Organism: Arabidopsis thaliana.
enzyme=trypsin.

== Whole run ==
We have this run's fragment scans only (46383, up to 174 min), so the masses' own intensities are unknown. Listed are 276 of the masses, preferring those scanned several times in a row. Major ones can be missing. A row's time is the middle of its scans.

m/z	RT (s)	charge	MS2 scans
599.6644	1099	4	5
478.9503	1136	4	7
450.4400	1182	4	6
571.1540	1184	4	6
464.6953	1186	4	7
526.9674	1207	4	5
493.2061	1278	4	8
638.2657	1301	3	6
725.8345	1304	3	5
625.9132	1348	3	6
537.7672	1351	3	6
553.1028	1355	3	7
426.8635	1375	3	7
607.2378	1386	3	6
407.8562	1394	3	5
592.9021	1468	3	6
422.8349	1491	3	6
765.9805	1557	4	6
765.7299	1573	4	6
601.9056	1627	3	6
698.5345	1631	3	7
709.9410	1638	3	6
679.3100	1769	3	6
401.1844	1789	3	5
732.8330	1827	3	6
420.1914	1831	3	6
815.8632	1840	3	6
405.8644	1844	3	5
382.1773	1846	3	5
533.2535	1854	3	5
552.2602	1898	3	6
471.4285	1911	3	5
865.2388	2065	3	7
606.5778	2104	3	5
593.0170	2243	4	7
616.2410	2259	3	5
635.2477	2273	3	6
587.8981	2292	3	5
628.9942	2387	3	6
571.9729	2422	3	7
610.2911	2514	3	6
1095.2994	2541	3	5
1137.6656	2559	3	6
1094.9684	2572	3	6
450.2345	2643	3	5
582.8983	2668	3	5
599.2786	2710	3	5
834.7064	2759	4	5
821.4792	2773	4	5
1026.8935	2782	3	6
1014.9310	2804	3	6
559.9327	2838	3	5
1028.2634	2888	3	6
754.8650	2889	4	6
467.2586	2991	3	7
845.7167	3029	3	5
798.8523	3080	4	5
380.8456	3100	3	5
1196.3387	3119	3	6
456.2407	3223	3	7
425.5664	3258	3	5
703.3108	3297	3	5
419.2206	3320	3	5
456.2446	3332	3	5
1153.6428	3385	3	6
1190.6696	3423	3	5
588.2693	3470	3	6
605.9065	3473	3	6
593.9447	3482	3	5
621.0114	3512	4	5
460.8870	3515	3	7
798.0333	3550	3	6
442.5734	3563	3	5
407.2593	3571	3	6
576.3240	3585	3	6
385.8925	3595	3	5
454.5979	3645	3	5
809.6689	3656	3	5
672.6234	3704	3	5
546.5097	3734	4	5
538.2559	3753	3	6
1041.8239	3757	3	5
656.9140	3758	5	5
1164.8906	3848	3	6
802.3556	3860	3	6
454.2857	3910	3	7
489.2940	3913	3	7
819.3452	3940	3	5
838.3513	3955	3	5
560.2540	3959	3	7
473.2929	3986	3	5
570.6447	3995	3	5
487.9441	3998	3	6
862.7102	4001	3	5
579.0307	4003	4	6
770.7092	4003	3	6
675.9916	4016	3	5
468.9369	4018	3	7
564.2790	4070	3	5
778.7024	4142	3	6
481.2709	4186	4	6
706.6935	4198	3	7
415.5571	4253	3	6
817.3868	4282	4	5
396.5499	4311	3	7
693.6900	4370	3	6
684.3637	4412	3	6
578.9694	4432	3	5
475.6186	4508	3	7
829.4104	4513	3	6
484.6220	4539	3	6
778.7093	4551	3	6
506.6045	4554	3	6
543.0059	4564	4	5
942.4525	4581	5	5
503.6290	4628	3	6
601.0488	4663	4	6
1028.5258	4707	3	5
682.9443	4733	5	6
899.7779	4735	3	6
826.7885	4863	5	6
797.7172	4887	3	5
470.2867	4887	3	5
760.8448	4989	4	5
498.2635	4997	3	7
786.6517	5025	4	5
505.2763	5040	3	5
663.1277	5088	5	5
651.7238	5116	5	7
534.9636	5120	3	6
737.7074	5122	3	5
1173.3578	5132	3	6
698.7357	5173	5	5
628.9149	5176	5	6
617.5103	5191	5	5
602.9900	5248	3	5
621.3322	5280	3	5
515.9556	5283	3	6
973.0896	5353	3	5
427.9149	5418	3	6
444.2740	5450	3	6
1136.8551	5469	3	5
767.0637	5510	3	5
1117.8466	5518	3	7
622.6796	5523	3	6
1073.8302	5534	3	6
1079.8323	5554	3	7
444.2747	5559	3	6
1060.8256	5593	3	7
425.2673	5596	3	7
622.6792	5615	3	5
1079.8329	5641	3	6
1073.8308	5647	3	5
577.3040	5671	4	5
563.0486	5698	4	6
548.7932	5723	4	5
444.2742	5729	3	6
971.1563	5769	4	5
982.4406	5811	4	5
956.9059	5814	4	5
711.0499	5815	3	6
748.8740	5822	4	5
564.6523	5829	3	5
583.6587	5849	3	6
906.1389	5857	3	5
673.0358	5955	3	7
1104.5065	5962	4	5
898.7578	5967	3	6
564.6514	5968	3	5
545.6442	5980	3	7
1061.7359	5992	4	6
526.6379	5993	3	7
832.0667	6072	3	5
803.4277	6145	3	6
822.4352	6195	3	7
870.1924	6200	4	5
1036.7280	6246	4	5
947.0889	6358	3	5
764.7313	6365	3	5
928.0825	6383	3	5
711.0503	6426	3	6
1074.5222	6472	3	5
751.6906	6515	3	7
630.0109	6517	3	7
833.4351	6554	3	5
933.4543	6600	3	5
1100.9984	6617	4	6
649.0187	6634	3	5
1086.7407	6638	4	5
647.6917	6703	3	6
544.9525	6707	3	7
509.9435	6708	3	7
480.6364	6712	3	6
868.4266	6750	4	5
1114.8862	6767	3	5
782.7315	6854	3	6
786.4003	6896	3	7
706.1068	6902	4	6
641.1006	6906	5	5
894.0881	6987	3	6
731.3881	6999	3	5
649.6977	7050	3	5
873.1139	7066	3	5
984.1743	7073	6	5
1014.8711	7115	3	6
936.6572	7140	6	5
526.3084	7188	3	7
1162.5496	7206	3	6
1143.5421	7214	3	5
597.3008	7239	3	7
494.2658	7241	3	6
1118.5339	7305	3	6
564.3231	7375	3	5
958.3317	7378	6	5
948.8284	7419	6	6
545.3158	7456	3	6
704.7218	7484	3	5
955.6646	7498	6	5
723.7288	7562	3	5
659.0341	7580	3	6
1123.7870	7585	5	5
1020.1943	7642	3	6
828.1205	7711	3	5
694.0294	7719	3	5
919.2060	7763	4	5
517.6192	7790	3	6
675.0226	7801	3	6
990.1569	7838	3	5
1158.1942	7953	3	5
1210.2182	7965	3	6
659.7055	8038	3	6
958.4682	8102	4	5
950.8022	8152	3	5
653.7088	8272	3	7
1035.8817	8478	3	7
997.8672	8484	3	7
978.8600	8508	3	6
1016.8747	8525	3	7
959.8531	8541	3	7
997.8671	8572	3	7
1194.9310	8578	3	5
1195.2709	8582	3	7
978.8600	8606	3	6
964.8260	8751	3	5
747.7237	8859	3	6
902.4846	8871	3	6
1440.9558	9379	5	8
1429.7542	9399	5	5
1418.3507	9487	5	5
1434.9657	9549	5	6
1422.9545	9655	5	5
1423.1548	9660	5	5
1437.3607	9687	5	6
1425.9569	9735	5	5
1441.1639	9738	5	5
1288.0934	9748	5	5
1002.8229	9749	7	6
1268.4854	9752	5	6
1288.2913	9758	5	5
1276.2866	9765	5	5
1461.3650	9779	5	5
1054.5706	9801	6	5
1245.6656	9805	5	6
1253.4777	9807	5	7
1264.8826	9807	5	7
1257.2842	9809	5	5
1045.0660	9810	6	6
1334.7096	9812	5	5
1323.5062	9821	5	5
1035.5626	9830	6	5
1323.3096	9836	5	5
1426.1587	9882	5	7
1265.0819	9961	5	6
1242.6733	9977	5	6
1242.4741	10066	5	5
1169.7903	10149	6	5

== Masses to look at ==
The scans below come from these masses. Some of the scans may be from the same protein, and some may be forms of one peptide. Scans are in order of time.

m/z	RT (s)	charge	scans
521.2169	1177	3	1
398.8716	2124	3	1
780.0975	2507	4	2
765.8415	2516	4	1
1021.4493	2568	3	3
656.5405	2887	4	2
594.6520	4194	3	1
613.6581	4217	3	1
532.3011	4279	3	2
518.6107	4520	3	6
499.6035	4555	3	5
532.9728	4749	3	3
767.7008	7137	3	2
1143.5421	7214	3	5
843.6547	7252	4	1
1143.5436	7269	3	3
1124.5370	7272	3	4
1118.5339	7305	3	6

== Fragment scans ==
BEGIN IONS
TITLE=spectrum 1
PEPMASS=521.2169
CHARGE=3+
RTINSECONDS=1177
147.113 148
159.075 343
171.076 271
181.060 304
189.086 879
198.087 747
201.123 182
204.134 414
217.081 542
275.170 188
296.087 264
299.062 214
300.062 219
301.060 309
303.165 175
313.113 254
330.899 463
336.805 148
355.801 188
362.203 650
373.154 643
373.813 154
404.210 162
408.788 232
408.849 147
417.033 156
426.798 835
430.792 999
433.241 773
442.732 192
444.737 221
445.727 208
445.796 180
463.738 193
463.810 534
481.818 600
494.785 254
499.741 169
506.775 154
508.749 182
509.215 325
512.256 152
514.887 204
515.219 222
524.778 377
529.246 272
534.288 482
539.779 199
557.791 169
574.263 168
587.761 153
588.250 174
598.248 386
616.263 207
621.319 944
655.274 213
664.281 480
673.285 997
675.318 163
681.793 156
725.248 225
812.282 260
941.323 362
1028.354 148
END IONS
Ions assigned: y1 at 147.11, y2 at 204.13, y3 at 275.17, y4 at 362.20, y5 at 433.24, y6 at 534.29, y7 at 621.32, y13++ at 616.26, y14++ at 673.29, b2 at 217.08, b8 at 812.28, b9 at 941.32, b10 at 1028.35, y14-H2O++ at 664.28, b3-H2O at 313.11, a2 at 189.09, prec-H2O+++ at 515.22
Top candidate: SENGHDDGESTASAGK [99%]
Protein: Calcium-binding EF hand family protein (AN1_LOCUS2300, A0A654ECX6)

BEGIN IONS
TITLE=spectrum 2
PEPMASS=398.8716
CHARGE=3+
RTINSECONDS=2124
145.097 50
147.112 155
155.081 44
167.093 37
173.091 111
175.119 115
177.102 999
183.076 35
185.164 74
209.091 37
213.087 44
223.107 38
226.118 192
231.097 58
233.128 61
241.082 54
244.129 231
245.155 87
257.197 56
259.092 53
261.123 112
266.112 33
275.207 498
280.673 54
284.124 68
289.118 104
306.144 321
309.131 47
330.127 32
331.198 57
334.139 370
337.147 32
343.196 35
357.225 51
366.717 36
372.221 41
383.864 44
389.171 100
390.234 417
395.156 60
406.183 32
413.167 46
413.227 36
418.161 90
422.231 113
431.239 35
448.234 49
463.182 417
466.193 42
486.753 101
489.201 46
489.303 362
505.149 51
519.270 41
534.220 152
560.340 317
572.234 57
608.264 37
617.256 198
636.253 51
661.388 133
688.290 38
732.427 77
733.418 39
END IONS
Ions assigned: y1 at 147.11, y2 at 275.21, y3 at 390.23, y4 at 489.30, y4++ at 245.16, y5 at 560.34, y5++ at 280.67, y6 at 661.39, y6++ at 331.20, y7 at 732.43, y7++ at 366.72, y8++ at 431.24, b2 at 334.14, b3 at 463.18, b4 at 534.22, y2-H2O at 257.20, y3-H2O at 372.22, y8-H2O++ at 422.23, y9-H2O++ at 486.75, b5-H2O at 617.26, b6-H2O at 688.29, a1 at 177.10, a2 at 306.14, internal-AT-CO at 145.10, internal-AT-H2O at 155.08, internal-AT at 173.09, internal-EE-CO at 231.10, internal-EE-H2O at 241.08, internal-DK at 244.13, internal-EE at 259.09, internal-EEA at 330.13, internal-VDK at 343.20
Top candidate: [+57.0215]-FEEATAVDKK [75%]
Protein: Calcium-binding EF hand family protein (AN1_LOCUS2300, A0A654ECX6), if the peptide is right

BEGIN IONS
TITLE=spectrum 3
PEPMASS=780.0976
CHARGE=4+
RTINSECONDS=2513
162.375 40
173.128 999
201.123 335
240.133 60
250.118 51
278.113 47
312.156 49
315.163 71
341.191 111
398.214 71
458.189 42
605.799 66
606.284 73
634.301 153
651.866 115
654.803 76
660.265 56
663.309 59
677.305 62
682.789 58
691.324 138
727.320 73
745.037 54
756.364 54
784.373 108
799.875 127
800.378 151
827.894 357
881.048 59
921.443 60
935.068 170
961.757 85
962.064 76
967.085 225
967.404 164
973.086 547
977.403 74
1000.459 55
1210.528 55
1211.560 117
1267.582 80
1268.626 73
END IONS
Ions assigned: y3 at 398.21, y6 at 756.36, y11 at 1267.58, y11++ at 634.30, y12++ at 691.32, y14++ at 784.37, y15++ at 827.89, y25+++ at 935.07, y26+++ at 973.09, b2 at 201.12, b3 at 315.16, y22-H2O++ at 1210.53, a2 at 173.13, internal-NY-CO at 250.12, internal-NY at 278.11
Top candidate: TVNYDSHDETDSVSSVNPDNGKDKDH[+57.0215]GK [25%]
Protein: Calcium-binding EF hand family protein (AN1_LOCUS2300, A0A654ECX6), if the peptide is right

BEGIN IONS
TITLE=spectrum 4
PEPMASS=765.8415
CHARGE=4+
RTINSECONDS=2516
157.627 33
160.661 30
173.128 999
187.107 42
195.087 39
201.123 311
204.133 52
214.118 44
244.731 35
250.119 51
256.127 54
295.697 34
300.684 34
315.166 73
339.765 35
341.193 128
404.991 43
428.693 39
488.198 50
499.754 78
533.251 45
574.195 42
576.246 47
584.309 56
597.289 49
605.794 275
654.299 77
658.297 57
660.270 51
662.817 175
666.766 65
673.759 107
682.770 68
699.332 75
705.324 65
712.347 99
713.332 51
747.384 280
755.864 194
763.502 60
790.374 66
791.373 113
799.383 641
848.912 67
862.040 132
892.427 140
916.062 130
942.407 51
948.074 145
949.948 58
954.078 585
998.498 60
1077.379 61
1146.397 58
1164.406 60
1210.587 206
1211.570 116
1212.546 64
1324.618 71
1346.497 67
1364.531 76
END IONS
Ions assigned: y2 at 204.13, y3 at 341.19, y5 at 584.31, y6 at 699.33, y9 at 998.50, y9++ at 499.75, y11 at 1210.59, y11++ at 605.79, y12 at 1324.62, y12++ at 662.82, y13++ at 712.35, y14++ at 755.86, y15++ at 799.38, y15+++ at 533.25, y16++ at 848.91, y17++ at 892.43, y18++ at 949.95, y25+++ at 916.06, y26+++ at 954.08, b2 at 201.12, b3 at 315.17, b12 at 1364.53, b12++ at 682.77, y2-NH3 at 187.11, y11-NH3++ at 597.29, y12-NH3++ at 654.30, y15-H2O++ at 790.37, b12-H2O at 1346.50, b12-H2O++ at 673.76, a2 at 173.13, internal-HG at 195.09, internal-VN at 214.12
Top candidate: TVNYDSHDETDSVSSVNPDNGKDKDHGK [99%]
Protein: Calcium-binding EF hand family protein (AN1_LOCUS2300, A0A654ECX6)

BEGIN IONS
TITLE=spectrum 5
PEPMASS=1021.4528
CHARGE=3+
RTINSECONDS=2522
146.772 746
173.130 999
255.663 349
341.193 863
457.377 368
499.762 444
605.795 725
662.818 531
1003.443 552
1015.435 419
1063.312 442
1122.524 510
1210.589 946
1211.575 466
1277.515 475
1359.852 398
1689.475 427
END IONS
Ions assigned: y3 at 341.19, y9++ at 499.76, y11 at 1210.59, y11++ at 605.80, y12++ at 662.82, y21++ at 1122.52, b11 at 1277.52, a2 at 173.13
Top candidate: TVNYDSHDETDSVSSVNPDNGKDKDHGK as its M+2 isotope [55%]
Protein: Calcium-binding EF hand family protein (AN1_LOCUS2300, A0A654ECX6), if the peptide is right

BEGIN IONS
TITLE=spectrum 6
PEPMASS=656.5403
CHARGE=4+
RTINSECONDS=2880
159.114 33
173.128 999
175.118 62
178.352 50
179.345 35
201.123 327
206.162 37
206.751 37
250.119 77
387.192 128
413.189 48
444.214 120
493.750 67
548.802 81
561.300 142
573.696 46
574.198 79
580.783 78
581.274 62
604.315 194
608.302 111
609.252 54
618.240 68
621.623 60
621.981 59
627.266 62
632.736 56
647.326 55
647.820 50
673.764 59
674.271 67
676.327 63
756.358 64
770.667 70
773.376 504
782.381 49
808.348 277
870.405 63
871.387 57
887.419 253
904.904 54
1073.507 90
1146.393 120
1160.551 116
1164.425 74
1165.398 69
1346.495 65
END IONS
Against scan 4, this peptide measures about 437.20 Da lighter. Recurring here: scan 4's b2. Moved by the same mass, divided by the ion's charge: scan 4's y9 to 561.30 (y5 here), y11 to 773.38 (y7 here), y11++ to 387.19 (y7++ here), y12 to 887.42 (y8 here), y12++ to 444.21 (y8++ here).
Ions assigned: y5 at 561.30, y6 at 676.33, y7 at 773.38, y7++ at 387.19, y8 at 887.42, y8++ at 444.21, y9++ at 493.75, y10 at 1073.51, y11 at 1160.55, y11++ at 580.78, y22+++ at 808.35, b2 at 201.12, y7-NH3 at 756.36, y8-NH3 at 870.41, b12-H2O at 1346.50, b12-H2O++ at 673.76, a2 at 173.13, b12-H2O++ M+1 at 674.27
Top candidate: TVNYDSHDETDSVSSVNPDNGKDK [90%]
Protein: Calcium-binding EF hand family protein (AN1_LOCUS2300, A0A654ECX6)

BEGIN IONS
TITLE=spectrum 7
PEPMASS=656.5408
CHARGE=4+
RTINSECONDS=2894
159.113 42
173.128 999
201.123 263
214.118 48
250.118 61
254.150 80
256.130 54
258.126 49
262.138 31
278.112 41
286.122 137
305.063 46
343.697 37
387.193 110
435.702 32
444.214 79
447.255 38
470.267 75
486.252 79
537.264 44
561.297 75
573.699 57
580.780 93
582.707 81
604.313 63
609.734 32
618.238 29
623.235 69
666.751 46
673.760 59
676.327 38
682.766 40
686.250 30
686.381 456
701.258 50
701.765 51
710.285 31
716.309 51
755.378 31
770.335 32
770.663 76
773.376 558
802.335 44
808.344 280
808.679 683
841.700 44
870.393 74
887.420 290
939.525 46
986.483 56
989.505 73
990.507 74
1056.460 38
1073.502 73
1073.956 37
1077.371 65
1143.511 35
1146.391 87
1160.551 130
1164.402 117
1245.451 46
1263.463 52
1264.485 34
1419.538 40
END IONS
The same precursor as scan 6 and at about the same time. Shared peaks include that scan's y6, y7, y7++, y8, y8++, y11, y11++ and y22+++.
Ions assigned: y2 at 262.14, y4 at 447.26, y5 at 561.30, y6 at 676.33, y7 at 773.38, y7++ at 387.19, y8 at 887.42, y8++ at 444.21, y9 at 986.48, y10++ at 537.26, y11 at 1160.55, y11++ at 580.78, y21+++ at 770.34, y22+++ at 808.34, b2 at 201.12, b12++ at 682.77, y8-NH3 at 870.39, y8-NH3++ at 435.70, b12-H2O++ at 673.76, a2 at 173.13, internal-VN at 214.12, internal-NY-CO at 250.12, internal-NY at 278.11, y21+++ M+1 at 770.66, y22+++ M+1 at 808.68
Top candidate: TVNYDSHDETDSVSSVNPDNGKDK [99%]
Protein: Calcium-binding EF hand family protein (AN1_LOCUS2300, A0A654ECX6)

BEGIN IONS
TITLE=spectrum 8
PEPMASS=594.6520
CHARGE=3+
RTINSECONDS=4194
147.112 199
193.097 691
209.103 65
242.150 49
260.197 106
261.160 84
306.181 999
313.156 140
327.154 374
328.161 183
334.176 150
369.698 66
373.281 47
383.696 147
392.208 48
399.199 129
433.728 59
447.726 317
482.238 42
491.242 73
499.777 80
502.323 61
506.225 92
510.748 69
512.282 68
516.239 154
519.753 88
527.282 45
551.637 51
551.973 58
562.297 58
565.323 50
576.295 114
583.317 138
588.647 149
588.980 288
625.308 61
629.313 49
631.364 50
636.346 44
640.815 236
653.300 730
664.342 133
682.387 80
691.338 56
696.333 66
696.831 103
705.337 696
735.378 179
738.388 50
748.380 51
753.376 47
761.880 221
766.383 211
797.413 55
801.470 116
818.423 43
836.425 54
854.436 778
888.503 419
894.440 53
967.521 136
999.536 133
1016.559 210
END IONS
Ions assigned: y1 at 147.11, y2 at 260.20, y3 at 373.28, y4 at 502.32, y5 at 631.36, y7 at 801.47, y8 at 888.50, y9 at 1016.56, y10++ at 565.32, y14+++ at 551.64, b4 at 516.24, b5 at 653.30, b5++ at 327.15, b6 at 766.38, b6++ at 383.70, b7 at 894.44, b7++ at 447.73, b8++ at 491.24, b9++ at 519.75, b10++ at 576.30, b11++ at 640.82, b12++ at 705.34, b13++ at 761.88, b14++ at 818.42, y9-NH3 at 999.54, y9-H2O++ at 499.78, b6-H2O at 748.38, b8-H2O++ at 482.24, b9-H2O++ at 510.75, b12-H2O++ at 696.33, b12-NH3++ at 696.83, a5 at 625.31, a6 at 738.39, prec-H2O+++ at 588.65, prec-NH3+++ at 588.98, internal-IQ at 242.15, y14+++ M+1 at 551.97
Top candidate: ERTEHIQSGLEELIK [99%]
Protein: Calcium-binding EF hand family protein (AN1_LOCUS2300, A0A654ECX6)

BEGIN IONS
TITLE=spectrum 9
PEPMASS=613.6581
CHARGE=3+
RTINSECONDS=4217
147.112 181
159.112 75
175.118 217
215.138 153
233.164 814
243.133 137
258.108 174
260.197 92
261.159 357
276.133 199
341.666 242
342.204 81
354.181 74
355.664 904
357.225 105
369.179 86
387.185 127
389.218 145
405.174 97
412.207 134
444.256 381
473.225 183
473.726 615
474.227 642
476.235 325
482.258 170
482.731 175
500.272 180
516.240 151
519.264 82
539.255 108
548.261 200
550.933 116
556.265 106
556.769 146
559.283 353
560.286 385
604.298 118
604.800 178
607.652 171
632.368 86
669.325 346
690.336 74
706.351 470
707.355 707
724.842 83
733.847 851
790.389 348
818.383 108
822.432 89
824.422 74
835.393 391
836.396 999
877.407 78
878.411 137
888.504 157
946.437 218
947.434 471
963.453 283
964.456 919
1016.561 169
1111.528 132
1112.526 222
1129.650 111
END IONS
Against scan 8, this peptide measures about 57.02 Da heavier. Shared peaks include that scan's b4, y1, y2, y8 and y9. Shifted by that mass, divided by the ion's charge: scan 8's b5++ to 355.66, b6++ to 412.21, b7++ to 476.24, b9++ to 548.26, b10++ to 604.80.
Ions assigned: y1 at 147.11, y2 at 260.20, y8 at 888.50, y9 at 1016.56, y10 at 1129.65, b4 at 516.24, b5++ at 355.66, b6++ at 412.21, b7++ at 476.24, b9++ at 548.26, b10++ at 604.80, b11++ at 669.33, b12++ at 733.85, b13++ at 790.39, y9-NH3++ at 500.27, b9-H2O++ at 539.26, b12-H2O++ at 724.84, prec-H2O+++ at 607.65, internal-SGLE at 387.19
Top candidate: ERTEH[+57.0215]IQSGLEELIK [70%]
Protein: Calcium-binding EF hand family protein (AN1_LOCUS2300, A0A654ECX6), if the peptide is right

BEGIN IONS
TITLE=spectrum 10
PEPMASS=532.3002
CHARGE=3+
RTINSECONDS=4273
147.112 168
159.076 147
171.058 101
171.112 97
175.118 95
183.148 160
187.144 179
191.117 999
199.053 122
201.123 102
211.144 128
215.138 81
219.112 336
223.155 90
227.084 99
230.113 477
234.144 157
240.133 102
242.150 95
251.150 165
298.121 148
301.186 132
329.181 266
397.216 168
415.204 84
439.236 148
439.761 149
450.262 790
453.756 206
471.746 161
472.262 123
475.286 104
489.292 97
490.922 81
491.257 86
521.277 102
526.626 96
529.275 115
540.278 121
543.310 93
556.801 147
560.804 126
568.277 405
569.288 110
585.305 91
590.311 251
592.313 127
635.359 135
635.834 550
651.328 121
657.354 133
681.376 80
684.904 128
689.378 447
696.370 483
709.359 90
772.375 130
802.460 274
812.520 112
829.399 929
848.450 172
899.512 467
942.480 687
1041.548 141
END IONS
Ions assigned: none
Top candidate: none found

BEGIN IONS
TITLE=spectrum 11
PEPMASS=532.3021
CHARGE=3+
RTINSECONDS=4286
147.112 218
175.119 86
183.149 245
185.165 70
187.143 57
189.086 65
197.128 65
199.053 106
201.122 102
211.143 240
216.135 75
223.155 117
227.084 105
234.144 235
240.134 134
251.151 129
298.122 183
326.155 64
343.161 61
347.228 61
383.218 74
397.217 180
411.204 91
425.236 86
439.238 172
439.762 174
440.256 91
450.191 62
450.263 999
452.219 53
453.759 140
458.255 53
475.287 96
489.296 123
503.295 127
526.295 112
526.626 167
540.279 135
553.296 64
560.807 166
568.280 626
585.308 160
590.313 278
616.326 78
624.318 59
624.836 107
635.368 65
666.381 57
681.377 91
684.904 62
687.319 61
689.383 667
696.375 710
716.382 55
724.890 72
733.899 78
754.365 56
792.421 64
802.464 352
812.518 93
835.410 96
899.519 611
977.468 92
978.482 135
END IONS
Ions assigned: none
Top candidate: unassigned

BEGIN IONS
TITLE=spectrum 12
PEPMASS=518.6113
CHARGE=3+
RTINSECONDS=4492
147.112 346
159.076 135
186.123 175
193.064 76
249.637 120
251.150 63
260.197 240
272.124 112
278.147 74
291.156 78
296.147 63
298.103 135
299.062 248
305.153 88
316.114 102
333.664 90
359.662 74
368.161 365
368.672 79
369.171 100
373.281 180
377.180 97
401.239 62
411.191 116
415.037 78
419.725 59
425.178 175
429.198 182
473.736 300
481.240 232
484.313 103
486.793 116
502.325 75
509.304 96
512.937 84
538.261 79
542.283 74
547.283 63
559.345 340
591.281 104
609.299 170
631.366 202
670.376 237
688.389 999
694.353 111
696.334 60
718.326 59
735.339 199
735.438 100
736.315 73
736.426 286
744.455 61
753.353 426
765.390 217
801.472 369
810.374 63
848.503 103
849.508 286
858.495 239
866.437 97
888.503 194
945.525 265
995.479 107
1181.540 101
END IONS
Ions assigned: y1 at 147.11, y2 at 260.20, y3 at 373.28, y4 at 502.33, y5 at 688.39, y6 at 801.47, y6++ at 401.24, y7 at 858.50, y8 at 945.53, b3 at 368.16, b4 at 481.24, b5 at 609.30, b5++ at 305.15, b6 at 696.33, b7 at 753.35, b7++ at 377.18, b8 at 866.44, b10 at 1181.54, b10++ at 591.28, y4-H2O at 484.31, y5-H2O at 670.38, b5-H2O++ at 296.15, b7-H2O at 735.34, prec-NH3+++ at 512.94, internal-HI at 251.15, internal-E[+57.0215]E-H2O at 298.10, internal-E[+57.0215]E at 316.11, internal-LE[+57.0215]E-H2O at 411.19, internal-LE[+57.0215]E at 429.20, internal-LE[+57.0215]EL at 542.28
Top candidate: TEHIQSGLE[+57.0215]ELIK [45%] or TEHIQSGLEE[+57.0215]LIK [45%]
Too few site-determining ions to place the modification firmly.
Protein: Calcium-binding EF hand family protein (AN1_LOCUS2300, A0A654ECX6)

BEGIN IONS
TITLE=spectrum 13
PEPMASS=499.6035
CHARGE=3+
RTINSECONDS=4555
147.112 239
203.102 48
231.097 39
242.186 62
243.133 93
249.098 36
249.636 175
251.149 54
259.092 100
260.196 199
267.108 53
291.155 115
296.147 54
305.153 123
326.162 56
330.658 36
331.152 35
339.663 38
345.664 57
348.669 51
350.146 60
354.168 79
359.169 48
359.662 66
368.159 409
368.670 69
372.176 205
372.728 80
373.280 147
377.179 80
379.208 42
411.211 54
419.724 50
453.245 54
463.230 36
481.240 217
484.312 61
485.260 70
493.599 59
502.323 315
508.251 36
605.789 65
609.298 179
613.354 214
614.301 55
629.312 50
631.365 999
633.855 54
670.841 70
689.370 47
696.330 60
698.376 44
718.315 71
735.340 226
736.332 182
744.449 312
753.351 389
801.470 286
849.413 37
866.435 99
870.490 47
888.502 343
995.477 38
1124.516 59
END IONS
Compared with scan 8, this peptide measures about 285.15 Da lighter. Recurring here: scan 8's y1, y2, y3, y4, y5, y7 and y8. Moved by the same mass, divided by the ion's charge: that scan's b4 to 231.10 (b2 here), b5 to 368.16 (b3 here), b6 to 481.24 (b4 here), b7 to 609.30 (b5 here), b7++ to 305.15 (b5++ here).
Ions assigned: y1 at 147.11, y2 at 260.20, y3 at 373.28, y4 at 502.32, y5 at 631.37, y6 at 744.45, y6++ at 372.73, y7 at 801.47, y8 at 888.50, y11++ at 633.86, y12++ at 698.38, b2 at 231.10, b3 at 368.16, b4 at 481.24, b5 at 609.30, b5++ at 305.15, b6 at 696.33, b6++ at 348.67, b7 at 753.35, b7++ at 377.18, b8 at 866.44, b9 at 995.48, b10 at 1124.52, y2-H2O at 242.19, y4-H2O at 484.31, y5-H2O at 613.35, y8-H2O at 870.49, y12-H2O++ at 689.37, b3-H2O at 350.15, b4-H2O at 463.23, b5-H2O++ at 296.15, b6-H2O++ at 339.66, b7-H2O at 735.34, b7-NH3 at 736.33, b8-NH3 at 849.41, a2 at 203.10, a4 at 453.25, prec-H2O+++ at 493.60, internal-LE at 243.13, internal-EH-H2O at 249.10, internal-HI at 251.15, internal-EE at 259.09, internal-EH at 267.11, internal-LEE-H2O at 354.17, internal-LEE at 372.18, internal-HIQ at 379.21, internal-LEEL at 485.26, internal-EHIQ at 508.25
Top candidate: TEHIQSGLEELIK [99%]
Protein: Calcium-binding EF hand family protein (AN1_LOCUS2300, A0A654ECX6)

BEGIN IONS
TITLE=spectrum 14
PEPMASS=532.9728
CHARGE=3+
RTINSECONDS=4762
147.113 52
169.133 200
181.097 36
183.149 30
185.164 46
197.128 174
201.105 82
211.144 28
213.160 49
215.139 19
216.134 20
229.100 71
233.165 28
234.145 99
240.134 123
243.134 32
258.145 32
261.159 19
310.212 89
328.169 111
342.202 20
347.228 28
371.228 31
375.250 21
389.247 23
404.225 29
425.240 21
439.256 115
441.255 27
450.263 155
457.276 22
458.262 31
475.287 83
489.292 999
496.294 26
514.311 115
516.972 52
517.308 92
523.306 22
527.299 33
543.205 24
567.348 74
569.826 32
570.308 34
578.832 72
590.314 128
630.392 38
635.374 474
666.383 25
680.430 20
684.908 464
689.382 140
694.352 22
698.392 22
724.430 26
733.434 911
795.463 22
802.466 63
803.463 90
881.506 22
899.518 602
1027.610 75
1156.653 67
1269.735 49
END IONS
Ions assigned: y1 at 147.11, y2 at 234.15, y3 at 347.23, y4 at 475.29, y5 at 590.31, y6 at 689.38, y7 at 802.47, y8 at 899.52, y8++ at 450.26, y9 at 1027.61, y9++ at 514.31, y10 at 1156.65, y10++ at 578.83, y11 at 1269.74, y11++ at 635.37, y12++ at 684.91, y13++ at 733.43, y13+++ at 489.29, b2 at 229.10, b3 at 328.17, b4 at 441.26, b6 at 698.39, y2-H2O at 216.13, y4-H2O at 457.28, y4-NH3 at 458.26, y8-H2O at 881.51, y10-H2O++ at 569.83, y13-H2O++ at 724.43, a2 at 201.11, prec-NH3+++ at 527.30, internal-PV-CO at 169.13, internal-PL-CO at 183.15, internal-VL-CO at 185.16, internal-PV at 197.13, internal-PL at 211.14, internal-VL at 213.16, internal-LE-CO at 215.14, internal-EK-H2O at 240.13, internal-LE at 243.13, internal-EK at 258.15, internal-PVL at 310.21, internal-VLE at 342.20, internal-LEK at 371.23, internal-PLVD at 425.24, internal-PVLE at 439.26, internal-PVLEK at 567.35, internal-PLVDQL at 666.38
Top candidate: MPVLEKPLVDQLSK [99%]
Protein: Calcium-binding EF hand family protein (AN1_LOCUS2300, A0A654ECX6)

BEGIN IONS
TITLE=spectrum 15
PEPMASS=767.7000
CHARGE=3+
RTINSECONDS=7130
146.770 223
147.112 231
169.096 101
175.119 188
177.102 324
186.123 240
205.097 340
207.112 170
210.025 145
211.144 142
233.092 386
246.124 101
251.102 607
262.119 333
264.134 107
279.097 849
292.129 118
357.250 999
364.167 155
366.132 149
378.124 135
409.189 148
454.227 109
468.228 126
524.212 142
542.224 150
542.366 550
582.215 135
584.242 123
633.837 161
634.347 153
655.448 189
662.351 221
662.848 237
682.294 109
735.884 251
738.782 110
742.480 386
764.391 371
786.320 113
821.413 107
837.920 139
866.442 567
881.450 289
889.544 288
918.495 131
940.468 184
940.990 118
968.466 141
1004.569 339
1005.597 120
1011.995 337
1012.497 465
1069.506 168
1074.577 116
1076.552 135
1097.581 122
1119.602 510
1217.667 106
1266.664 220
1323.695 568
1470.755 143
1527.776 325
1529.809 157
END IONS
Ions assigned: y1 at 147.11, y3 at 357.25, y4 at 542.37, y5 at 655.45, y6 at 742.48, y7 at 889.54, y8 at 1004.57, y9 at 1119.60, y10 at 1266.66, y10++ at 633.84, y11 at 1323.70, y11++ at 662.35, y12 at 1470.76, y12++ at 735.88, y13 at 1527.78, y13++ at 764.39, y14++ at 837.92, y15++ at 866.44, y18++ at 1012.00, y19++ at 1069.51, b2 at 279.10, b3 at 366.13, a2 at 251.10, internal-GF-CO at 177.10, internal-GF at 205.10, internal-PI at 211.14, internal-GFG at 262.12, internal-SGF at 292.13, internal-GFGF at 409.19, y11++ M+1 at 662.85, y18++ M+1 at 1012.50
Top candidate: YDSGFGFGFGFDDFSIK[+57.0215]PIK [90%]
Protein: Calcium-binding EF hand family protein (AN1_LOCUS2300, A0A654ECX6)

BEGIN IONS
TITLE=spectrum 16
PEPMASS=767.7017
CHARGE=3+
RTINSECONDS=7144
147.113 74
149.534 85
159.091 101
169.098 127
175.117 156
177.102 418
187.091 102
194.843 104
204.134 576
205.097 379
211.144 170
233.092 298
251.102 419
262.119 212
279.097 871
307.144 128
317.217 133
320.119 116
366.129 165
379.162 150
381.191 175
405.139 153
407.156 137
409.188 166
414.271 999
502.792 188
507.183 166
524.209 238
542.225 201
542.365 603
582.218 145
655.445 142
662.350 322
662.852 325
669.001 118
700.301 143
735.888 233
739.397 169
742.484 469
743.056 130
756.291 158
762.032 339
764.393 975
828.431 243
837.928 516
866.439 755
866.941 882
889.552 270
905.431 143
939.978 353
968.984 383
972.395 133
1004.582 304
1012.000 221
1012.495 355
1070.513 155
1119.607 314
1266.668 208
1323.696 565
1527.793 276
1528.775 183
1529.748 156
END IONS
The same neutral mass and time as scan 15, whose y11, y11++, y12++, y13, y13++, y14++, y15++ and y18++ are here too. So this is probably the same peptide, though this scan can't settle it alone.
Ions assigned: none
Top candidate: unknown

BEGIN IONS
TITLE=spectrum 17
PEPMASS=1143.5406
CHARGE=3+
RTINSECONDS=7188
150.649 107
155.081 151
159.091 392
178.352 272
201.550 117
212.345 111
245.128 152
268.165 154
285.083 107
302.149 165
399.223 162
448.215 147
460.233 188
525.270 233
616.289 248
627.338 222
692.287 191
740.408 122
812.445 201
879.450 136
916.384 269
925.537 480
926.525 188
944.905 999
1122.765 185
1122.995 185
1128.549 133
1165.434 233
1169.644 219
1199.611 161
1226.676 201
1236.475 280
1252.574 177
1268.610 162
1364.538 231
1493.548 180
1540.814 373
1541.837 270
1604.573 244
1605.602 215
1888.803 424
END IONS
Ions assigned: y3 at 448.22, y5 at 692.29, y8 at 1165.43, y9 at 1236.48, y11 at 1364.54, y16 at 1888.80, y16++ at 944.91, b8 at 812.45, b9 at 925.54, b11 at 1169.64, b12 at 1226.68, b14 at 1540.81, internal-PG at 155.08, internal-PF at 245.13, internal-PGI at 268.17, internal-PFG at 302.15, internal-PTSL at 399.22, internal-PGIQE at 525.27, internal-PFGWQ at 616.29, internal-PTSLVE at 627.34, Imm-W at 159.09
Top candidate: GKPTSLVELPFGWQPGIQEGAAD[+57.0215]WDEDWDK [20%] or GKPTSLVELPFGWQPGIQEGAADWD[+57.0215]EDWDK [20%]
Too few site-determining ions to place the modification firmly.
Protein: Calcium-binding EF hand family protein (AN1_LOCUS2300, A0A654ECX6), if the peptide is right

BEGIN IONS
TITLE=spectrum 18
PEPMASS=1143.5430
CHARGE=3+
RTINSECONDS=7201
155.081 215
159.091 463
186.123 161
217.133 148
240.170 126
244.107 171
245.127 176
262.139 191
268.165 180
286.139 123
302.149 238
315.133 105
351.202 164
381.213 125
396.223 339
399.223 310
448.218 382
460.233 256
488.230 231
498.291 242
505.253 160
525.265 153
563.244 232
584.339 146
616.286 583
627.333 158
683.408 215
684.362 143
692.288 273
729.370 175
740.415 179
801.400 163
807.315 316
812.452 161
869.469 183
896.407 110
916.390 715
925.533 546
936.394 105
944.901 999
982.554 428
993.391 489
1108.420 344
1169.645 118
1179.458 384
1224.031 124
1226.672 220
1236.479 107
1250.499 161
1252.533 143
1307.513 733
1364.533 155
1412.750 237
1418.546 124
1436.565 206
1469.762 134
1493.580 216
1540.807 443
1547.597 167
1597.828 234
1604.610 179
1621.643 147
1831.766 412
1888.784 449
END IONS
Ions assigned: y2 at 262.14, y3 at 448.22, y4 at 563.24, y5 at 692.29, y6 at 807.32, y7 at 993.39, y8 at 1108.42, y9 at 1179.46, y10 at 1250.50, y11 at 1307.51, y12 at 1493.58, y13 at 1621.64, y16 at 1888.78, y16++ at 944.90, y21++ at 1252.53, b2 at 186.12, b6 at 584.34, b7 at 683.41, b8 at 812.45, b9 at 925.53, b11 at 1169.65, b12 at 1226.67, b13 at 1412.75, b14 at 1540.81, y13-NH3 at 1604.61, y16-NH3++ at 936.39, internal-PG at 155.08, internal-PF-CO at 217.13, internal-GW at 244.11, internal-PF at 245.13, internal-PGI at 268.17, internal-PTS at 286.14, internal-PFG at 302.15, internal-QPGI at 396.22, internal-PTSL at 399.22, internal-PFGW at 488.23, internal-PTSLV at 498.29, internal-PFGWQ at 616.29, internal-PTSLVE at 627.33, Imm-W at 159.09
Top candidate: GKPTSLVELPFGWQPGIQE[+57.0215]GAADWDEDWDK [65%]
Protein: Calcium-binding EF hand family protein (AN1_LOCUS2300, A0A654ECX6), if the peptide is right

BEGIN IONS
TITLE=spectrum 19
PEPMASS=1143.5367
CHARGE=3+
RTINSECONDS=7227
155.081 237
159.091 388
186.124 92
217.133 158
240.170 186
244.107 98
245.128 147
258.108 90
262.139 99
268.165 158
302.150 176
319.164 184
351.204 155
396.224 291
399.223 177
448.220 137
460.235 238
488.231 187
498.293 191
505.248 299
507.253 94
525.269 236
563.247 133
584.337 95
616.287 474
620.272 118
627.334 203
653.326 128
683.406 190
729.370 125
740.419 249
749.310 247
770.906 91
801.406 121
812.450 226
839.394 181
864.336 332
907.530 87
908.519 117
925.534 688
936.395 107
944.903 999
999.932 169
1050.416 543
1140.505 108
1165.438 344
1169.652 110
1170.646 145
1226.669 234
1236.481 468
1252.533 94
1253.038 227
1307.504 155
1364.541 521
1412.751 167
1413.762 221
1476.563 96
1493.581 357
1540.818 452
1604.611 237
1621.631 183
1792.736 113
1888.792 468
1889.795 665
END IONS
Ions assigned: y2 at 262.14, y3 at 448.22, y4 at 563.25, y5 at 749.31, y6 at 864.34, y7 at 1050.42, y8 at 1165.44, y9 at 1236.48, y10 at 1307.50, y11 at 1364.54, y12 at 1493.58, y13 at 1621.63, y16 at 1888.79, y16++ at 944.90, y21++ at 1252.53, b2 at 186.12, b6 at 584.34, b7 at 683.41, b8 at 812.45, b9 at 925.53, b11 at 1169.65, b12 at 1226.67, b13 at 1412.75, b14 at 1540.82, b14++ at 770.91, y12-NH3 at 1476.56, y13-NH3 at 1604.61, y16-NH3++ at 936.40, y17-H2O++ at 999.93, b9-H2O at 907.53, b9-NH3 at 908.52, internal-PG at 155.08, internal-PF-CO at 217.13, internal-GW at 244.11, internal-PF at 245.13, internal-QE at 258.11, internal-PGI at 268.17, internal-PFG at 302.15, internal-QPGI at 396.22, internal-PTSL at 399.22, internal-PFGW at 488.23, internal-PTSLV at 498.29, internal-PGIQE at 525.27, internal-PFGWQ at 616.29, internal-PTSLVE at 627.33, Imm-W at 159.09, b11 M+1 at 1170.65, y21++ M+1 at 1253.04, b13 M+1 at 1413.76, y16 M+1 at 1889.80
Top candidate: GKPTSLVELPFGWQPGIQEGAADWDE[+57.0215]DWDK [60%] or GKPTSLVELPFGWQPGIQEGAADWDED[+57.0215]WDK [10%]
Too few site-determining ions to place the modification firmly.
Protein: Calcium-binding EF hand family protein (AN1_LOCUS2300, A0A654ECX6), if the peptide is right

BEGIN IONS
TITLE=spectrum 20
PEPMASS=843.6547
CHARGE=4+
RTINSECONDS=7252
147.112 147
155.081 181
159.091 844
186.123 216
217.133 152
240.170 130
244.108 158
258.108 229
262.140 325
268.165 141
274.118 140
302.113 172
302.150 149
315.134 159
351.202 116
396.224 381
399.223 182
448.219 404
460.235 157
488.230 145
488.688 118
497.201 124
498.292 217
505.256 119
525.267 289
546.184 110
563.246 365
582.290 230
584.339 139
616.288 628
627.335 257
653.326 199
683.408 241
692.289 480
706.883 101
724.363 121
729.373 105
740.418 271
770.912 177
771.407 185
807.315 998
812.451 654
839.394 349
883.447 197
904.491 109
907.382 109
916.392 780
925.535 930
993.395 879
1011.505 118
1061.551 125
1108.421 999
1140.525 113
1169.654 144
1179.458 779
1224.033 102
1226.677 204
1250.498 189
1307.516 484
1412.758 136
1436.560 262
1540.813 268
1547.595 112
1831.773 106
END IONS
Ions assigned: y1 at 147.11, y2 at 262.14, y3 at 448.22, y4 at 563.25, y5 at 692.29, y6 at 807.32, y7 at 993.40, y7++ at 497.20, y8 at 1108.42, y9 at 1179.46, y10 at 1250.50, y11 at 1307.52, y12 at 1436.56, y16 at 1831.77, y16++ at 916.39, y21++ at 1224.03, b2 at 186.12, b6 at 584.34, b7 at 683.41, b8 at 812.45, b9 at 925.54, b11 at 1169.65, b12 at 1226.68, b13 at 1412.76, b13++ at 706.88, b14 at 1540.81, b14++ at 770.91, b17++ at 904.49, b20++ at 1061.55, y7-NH3++ at 488.69, y13-NH3 at 1547.60, y16-H2O++ at 907.38, prec-NH3++++ at 839.39, internal-PG at 155.08, internal-GW at 244.11, internal-QE at 258.11, internal-PGI at 268.17, internal-DW-CO at 274.12, internal-DW at 302.11, internal-PFG at 302.15, internal-QPGI at 396.22, internal-PTSL at 399.22, internal-PFGW at 488.23, internal-PTSLV at 498.29, internal-PGIQE at 525.27, internal-DWDE at 546.18, internal-PGIQEG at 582.29, internal-PFGWQ at 616.29, internal-PTSLVE at 627.34, Imm-W at 159.09, b14++ M+1 at 771.41
Top candidate: GKPTSLVELPFGWQPGIQEGAADWDEDWDK [99%]
Protein: Calcium-binding EF hand family protein (AN1_LOCUS2300, A0A654ECX6)

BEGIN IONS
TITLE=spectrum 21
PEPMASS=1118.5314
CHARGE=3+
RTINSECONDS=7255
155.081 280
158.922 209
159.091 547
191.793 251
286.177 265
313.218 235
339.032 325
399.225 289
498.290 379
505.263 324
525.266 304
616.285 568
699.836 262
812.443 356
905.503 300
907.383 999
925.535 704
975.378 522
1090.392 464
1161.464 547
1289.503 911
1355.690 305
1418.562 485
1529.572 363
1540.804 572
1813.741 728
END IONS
Ions assigned: y7 at 975.38, y8 at 1090.39, y9 at 1161.46, y11 at 1289.50, y12 at 1418.56, y16 at 1813.74, y16++ at 907.38, b8 at 812.44, b9 at 925.54, b14 at 1540.80, y13-NH3 at 1529.57, internal-PG at 155.08, internal-PTSLV at 498.29, internal-PGIQE at 525.27, internal-PFGWQ at 616.29, Imm-W at 159.09
Top candidate: GKPTSLVELPFGWQPGIQEGAADWD[-18.0106]EDWDK [10%] or GKPTSLVELPFGWQPGIQEGAADWDED[-18.0106]WDK [10%] or GKPTSLVELPFGWQPGIQEGAADWDEDWD[-18.0106]K [10%]
Too few site-determining ions to place the modification firmly.
Protein: Calcium-binding EF hand family protein (AN1_LOCUS2300, A0A654ECX6), if the peptide is right

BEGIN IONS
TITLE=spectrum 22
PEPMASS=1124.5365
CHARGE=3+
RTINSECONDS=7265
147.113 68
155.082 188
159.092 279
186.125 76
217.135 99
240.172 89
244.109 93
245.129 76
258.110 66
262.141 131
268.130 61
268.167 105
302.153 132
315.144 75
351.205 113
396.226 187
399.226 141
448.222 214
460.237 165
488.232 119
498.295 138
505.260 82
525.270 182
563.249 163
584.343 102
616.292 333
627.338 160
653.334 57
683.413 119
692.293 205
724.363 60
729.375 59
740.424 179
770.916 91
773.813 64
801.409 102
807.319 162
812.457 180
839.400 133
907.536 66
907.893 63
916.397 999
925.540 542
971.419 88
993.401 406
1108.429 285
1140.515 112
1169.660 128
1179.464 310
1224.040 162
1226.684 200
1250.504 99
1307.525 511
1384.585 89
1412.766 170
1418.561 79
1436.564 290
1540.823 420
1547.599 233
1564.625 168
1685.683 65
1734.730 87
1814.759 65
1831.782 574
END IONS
Same neutral mass as scan 20, at another charge and at about the same time. Recurring here: scan 20's y8, y9, y10, y11, y12, y16, y16++ and y21++.
Ions assigned: y1 at 147.11, y2 at 262.14, y3 at 448.22, y4 at 563.25, y5 at 692.29, y6 at 807.32, y7 at 993.40, y8 at 1108.43, y9 at 1179.46, y10 at 1250.50, y11 at 1307.53, y12 at 1436.56, y13 at 1564.63, y15 at 1734.73, y16 at 1831.78, y16++ at 916.40, y21++ at 1224.04, b2 at 186.13, b6 at 584.34, b7 at 683.41, b8 at 812.46, b9 at 925.54, b11 at 1169.66, b12 at 1226.68, b13 at 1412.77, b14 at 1540.82, b14++ at 770.92, y12-H2O at 1418.56, y13-NH3 at 1547.60, y13-H2O++ at 773.81, y16-NH3 at 1814.76, y17-H2O++ at 971.42, b9-H2O at 907.54, internal-PG at 155.08, internal-PF-CO at 217.14, internal-GW at 244.11, internal-PF at 245.13, internal-QE at 258.11, internal-PGI at 268.17, internal-PFG at 302.15, internal-WQ at 315.14, internal-QPGI at 396.23, internal-PTSL at 399.23, internal-PFGW at 488.23, internal-PTSLV at 498.30, internal-PGIQE at 525.27, internal-PFGWQ at 616.29, internal-PTSLVE at 627.34, Imm-W at 159.09
Top candidate: GKPTSLVELPFGWQPGIQEGAADWDEDWDK [99%]
Protein: Calcium-binding EF hand family protein (AN1_LOCUS2300, A0A654ECX6)

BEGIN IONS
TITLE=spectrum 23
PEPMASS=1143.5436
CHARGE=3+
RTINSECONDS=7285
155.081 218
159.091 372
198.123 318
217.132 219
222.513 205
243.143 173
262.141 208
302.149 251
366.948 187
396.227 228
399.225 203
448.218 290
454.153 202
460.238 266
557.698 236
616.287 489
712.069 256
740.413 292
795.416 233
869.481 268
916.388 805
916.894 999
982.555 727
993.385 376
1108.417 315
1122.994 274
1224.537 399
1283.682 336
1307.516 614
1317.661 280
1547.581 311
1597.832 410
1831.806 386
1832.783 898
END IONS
Ions assigned: y2 at 262.14, y3 at 448.22, y7 at 993.39, y8 at 1108.42, y11 at 1307.52, y16 at 1831.81, y16++ at 916.39, b2 at 243.14, b8 at 869.48, b9 at 982.56, b12 at 1283.68, b14 at 1597.83, y13-NH3 at 1547.58, internal-PG at 155.08, internal-PFG at 302.15, internal-PTSL at 399.23, internal-PFGWQ at 616.29, Imm-W at 159.09, y16++ M+1 at 916.89
Top candidate: [+57.0215]-GKPTSLVELPFGWQPGIQEGAADWDEDWDK [15%] or GK[+57.0215]PTSLVELPFGWQPGIQEGAADWDEDWDK [10%] or GKPTSLVE[+57.0215]LPFGWQPGIQEGAADWDEDWDK [5%]
Too few site-determining ions to place the modification firmly.
Protein: Calcium-binding EF hand family protein (AN1_LOCUS2300, A0A654ECX6), if the peptide is right

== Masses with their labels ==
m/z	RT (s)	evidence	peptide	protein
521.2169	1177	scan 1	SENGHDDGESTASAGK	Calcium-binding EF hand family protein (A0A654ECX6)
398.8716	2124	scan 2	[+57.0215]-FEEATAVDKK (uncertain)	Calcium-binding EF hand family protein (A0A654ECX6), if the peptide is right
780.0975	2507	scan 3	TVNYDSHDETDSVSSVNPDNGKDKDH[+57.0215]GK (only a guess)	Calcium-binding EF hand family protein (A0A654ECX6), if the peptide is right
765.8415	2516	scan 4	TVNYDSHDETDSVSSVNPDNGKDKDHGK	Calcium-binding EF hand family protein (A0A654ECX6)
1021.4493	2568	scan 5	TVNYDSHDETDSVSSVNPDNGKDKDHGK as its M+2 isotope (uncertain)	Calcium-binding EF hand family protein (A0A654ECX6), if the peptide is right
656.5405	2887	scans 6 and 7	TVNYDSHDETDSVSSVNPDNGKDK	Calcium-binding EF hand family protein (A0A654ECX6)
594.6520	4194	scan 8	ERTEHIQSGLEELIK	Calcium-binding EF hand family protein (A0A654ECX6)
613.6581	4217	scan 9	ERTEH[+57.0215]IQSGLEELIK (uncertain)	Calcium-binding EF hand family protein (A0A654ECX6), if the peptide is right
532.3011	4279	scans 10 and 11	not assigned	-
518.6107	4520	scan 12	TEHIQSGLE[+57.0215]ELIK (site uncertain)	Calcium-binding EF hand family protein (A0A654ECX6)
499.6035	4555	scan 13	TEHIQSGLEELIK	Calcium-binding EF hand family protein (A0A654ECX6)
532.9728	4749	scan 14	MPVLEKPLVDQLSK	Calcium-binding EF hand family protein (A0A654ECX6)
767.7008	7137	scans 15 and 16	YDSGFGFGFGFDDFSIK[+57.0215]PIK	Calcium-binding EF hand family protein (A0A654ECX6)
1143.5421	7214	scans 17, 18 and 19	GKPTSLVELPFGWQPGIQE[+57.0215]GAADWDEDWDK (uncertain)	Calcium-binding EF hand family protein (A0A654ECX6), if the peptide is right
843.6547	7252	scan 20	GKPTSLVELPFGWQPGIQEGAADWDEDWDK	Calcium-binding EF hand family protein (A0A654ECX6)
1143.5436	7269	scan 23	[+57.0215]-GKPTSLVELPFGWQPGIQEGAADWDEDWDK (only a guess)	Calcium-binding EF hand family protein (A0A654ECX6), if the peptide is right
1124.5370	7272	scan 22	GKPTSLVELPFGWQPGIQEGAADWDEDWDK	Calcium-binding EF hand family protein (A0A654ECX6)
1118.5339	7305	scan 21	GKPTSLVELPFGWQPGIQEGAADWD[-18.0106]EDWDK (only a guess)	Calcium-binding EF hand family protein (A0A654ECX6), if the peptide is right

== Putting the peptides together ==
- Scans 1, 4, 6, 7, 8, 12, 13, 14, 15, 20 and 22: 8 peptides of Calcium-binding EF hand family protein (AN1_LOCUS2300, A0A654ECX6). These scans cover residues 575-588, 744-758, 771-800 and 905-968 of its 1248 residues. Scans 2, 3, 5, 9, 17, 18, 19, 21 and 23 may belong here too.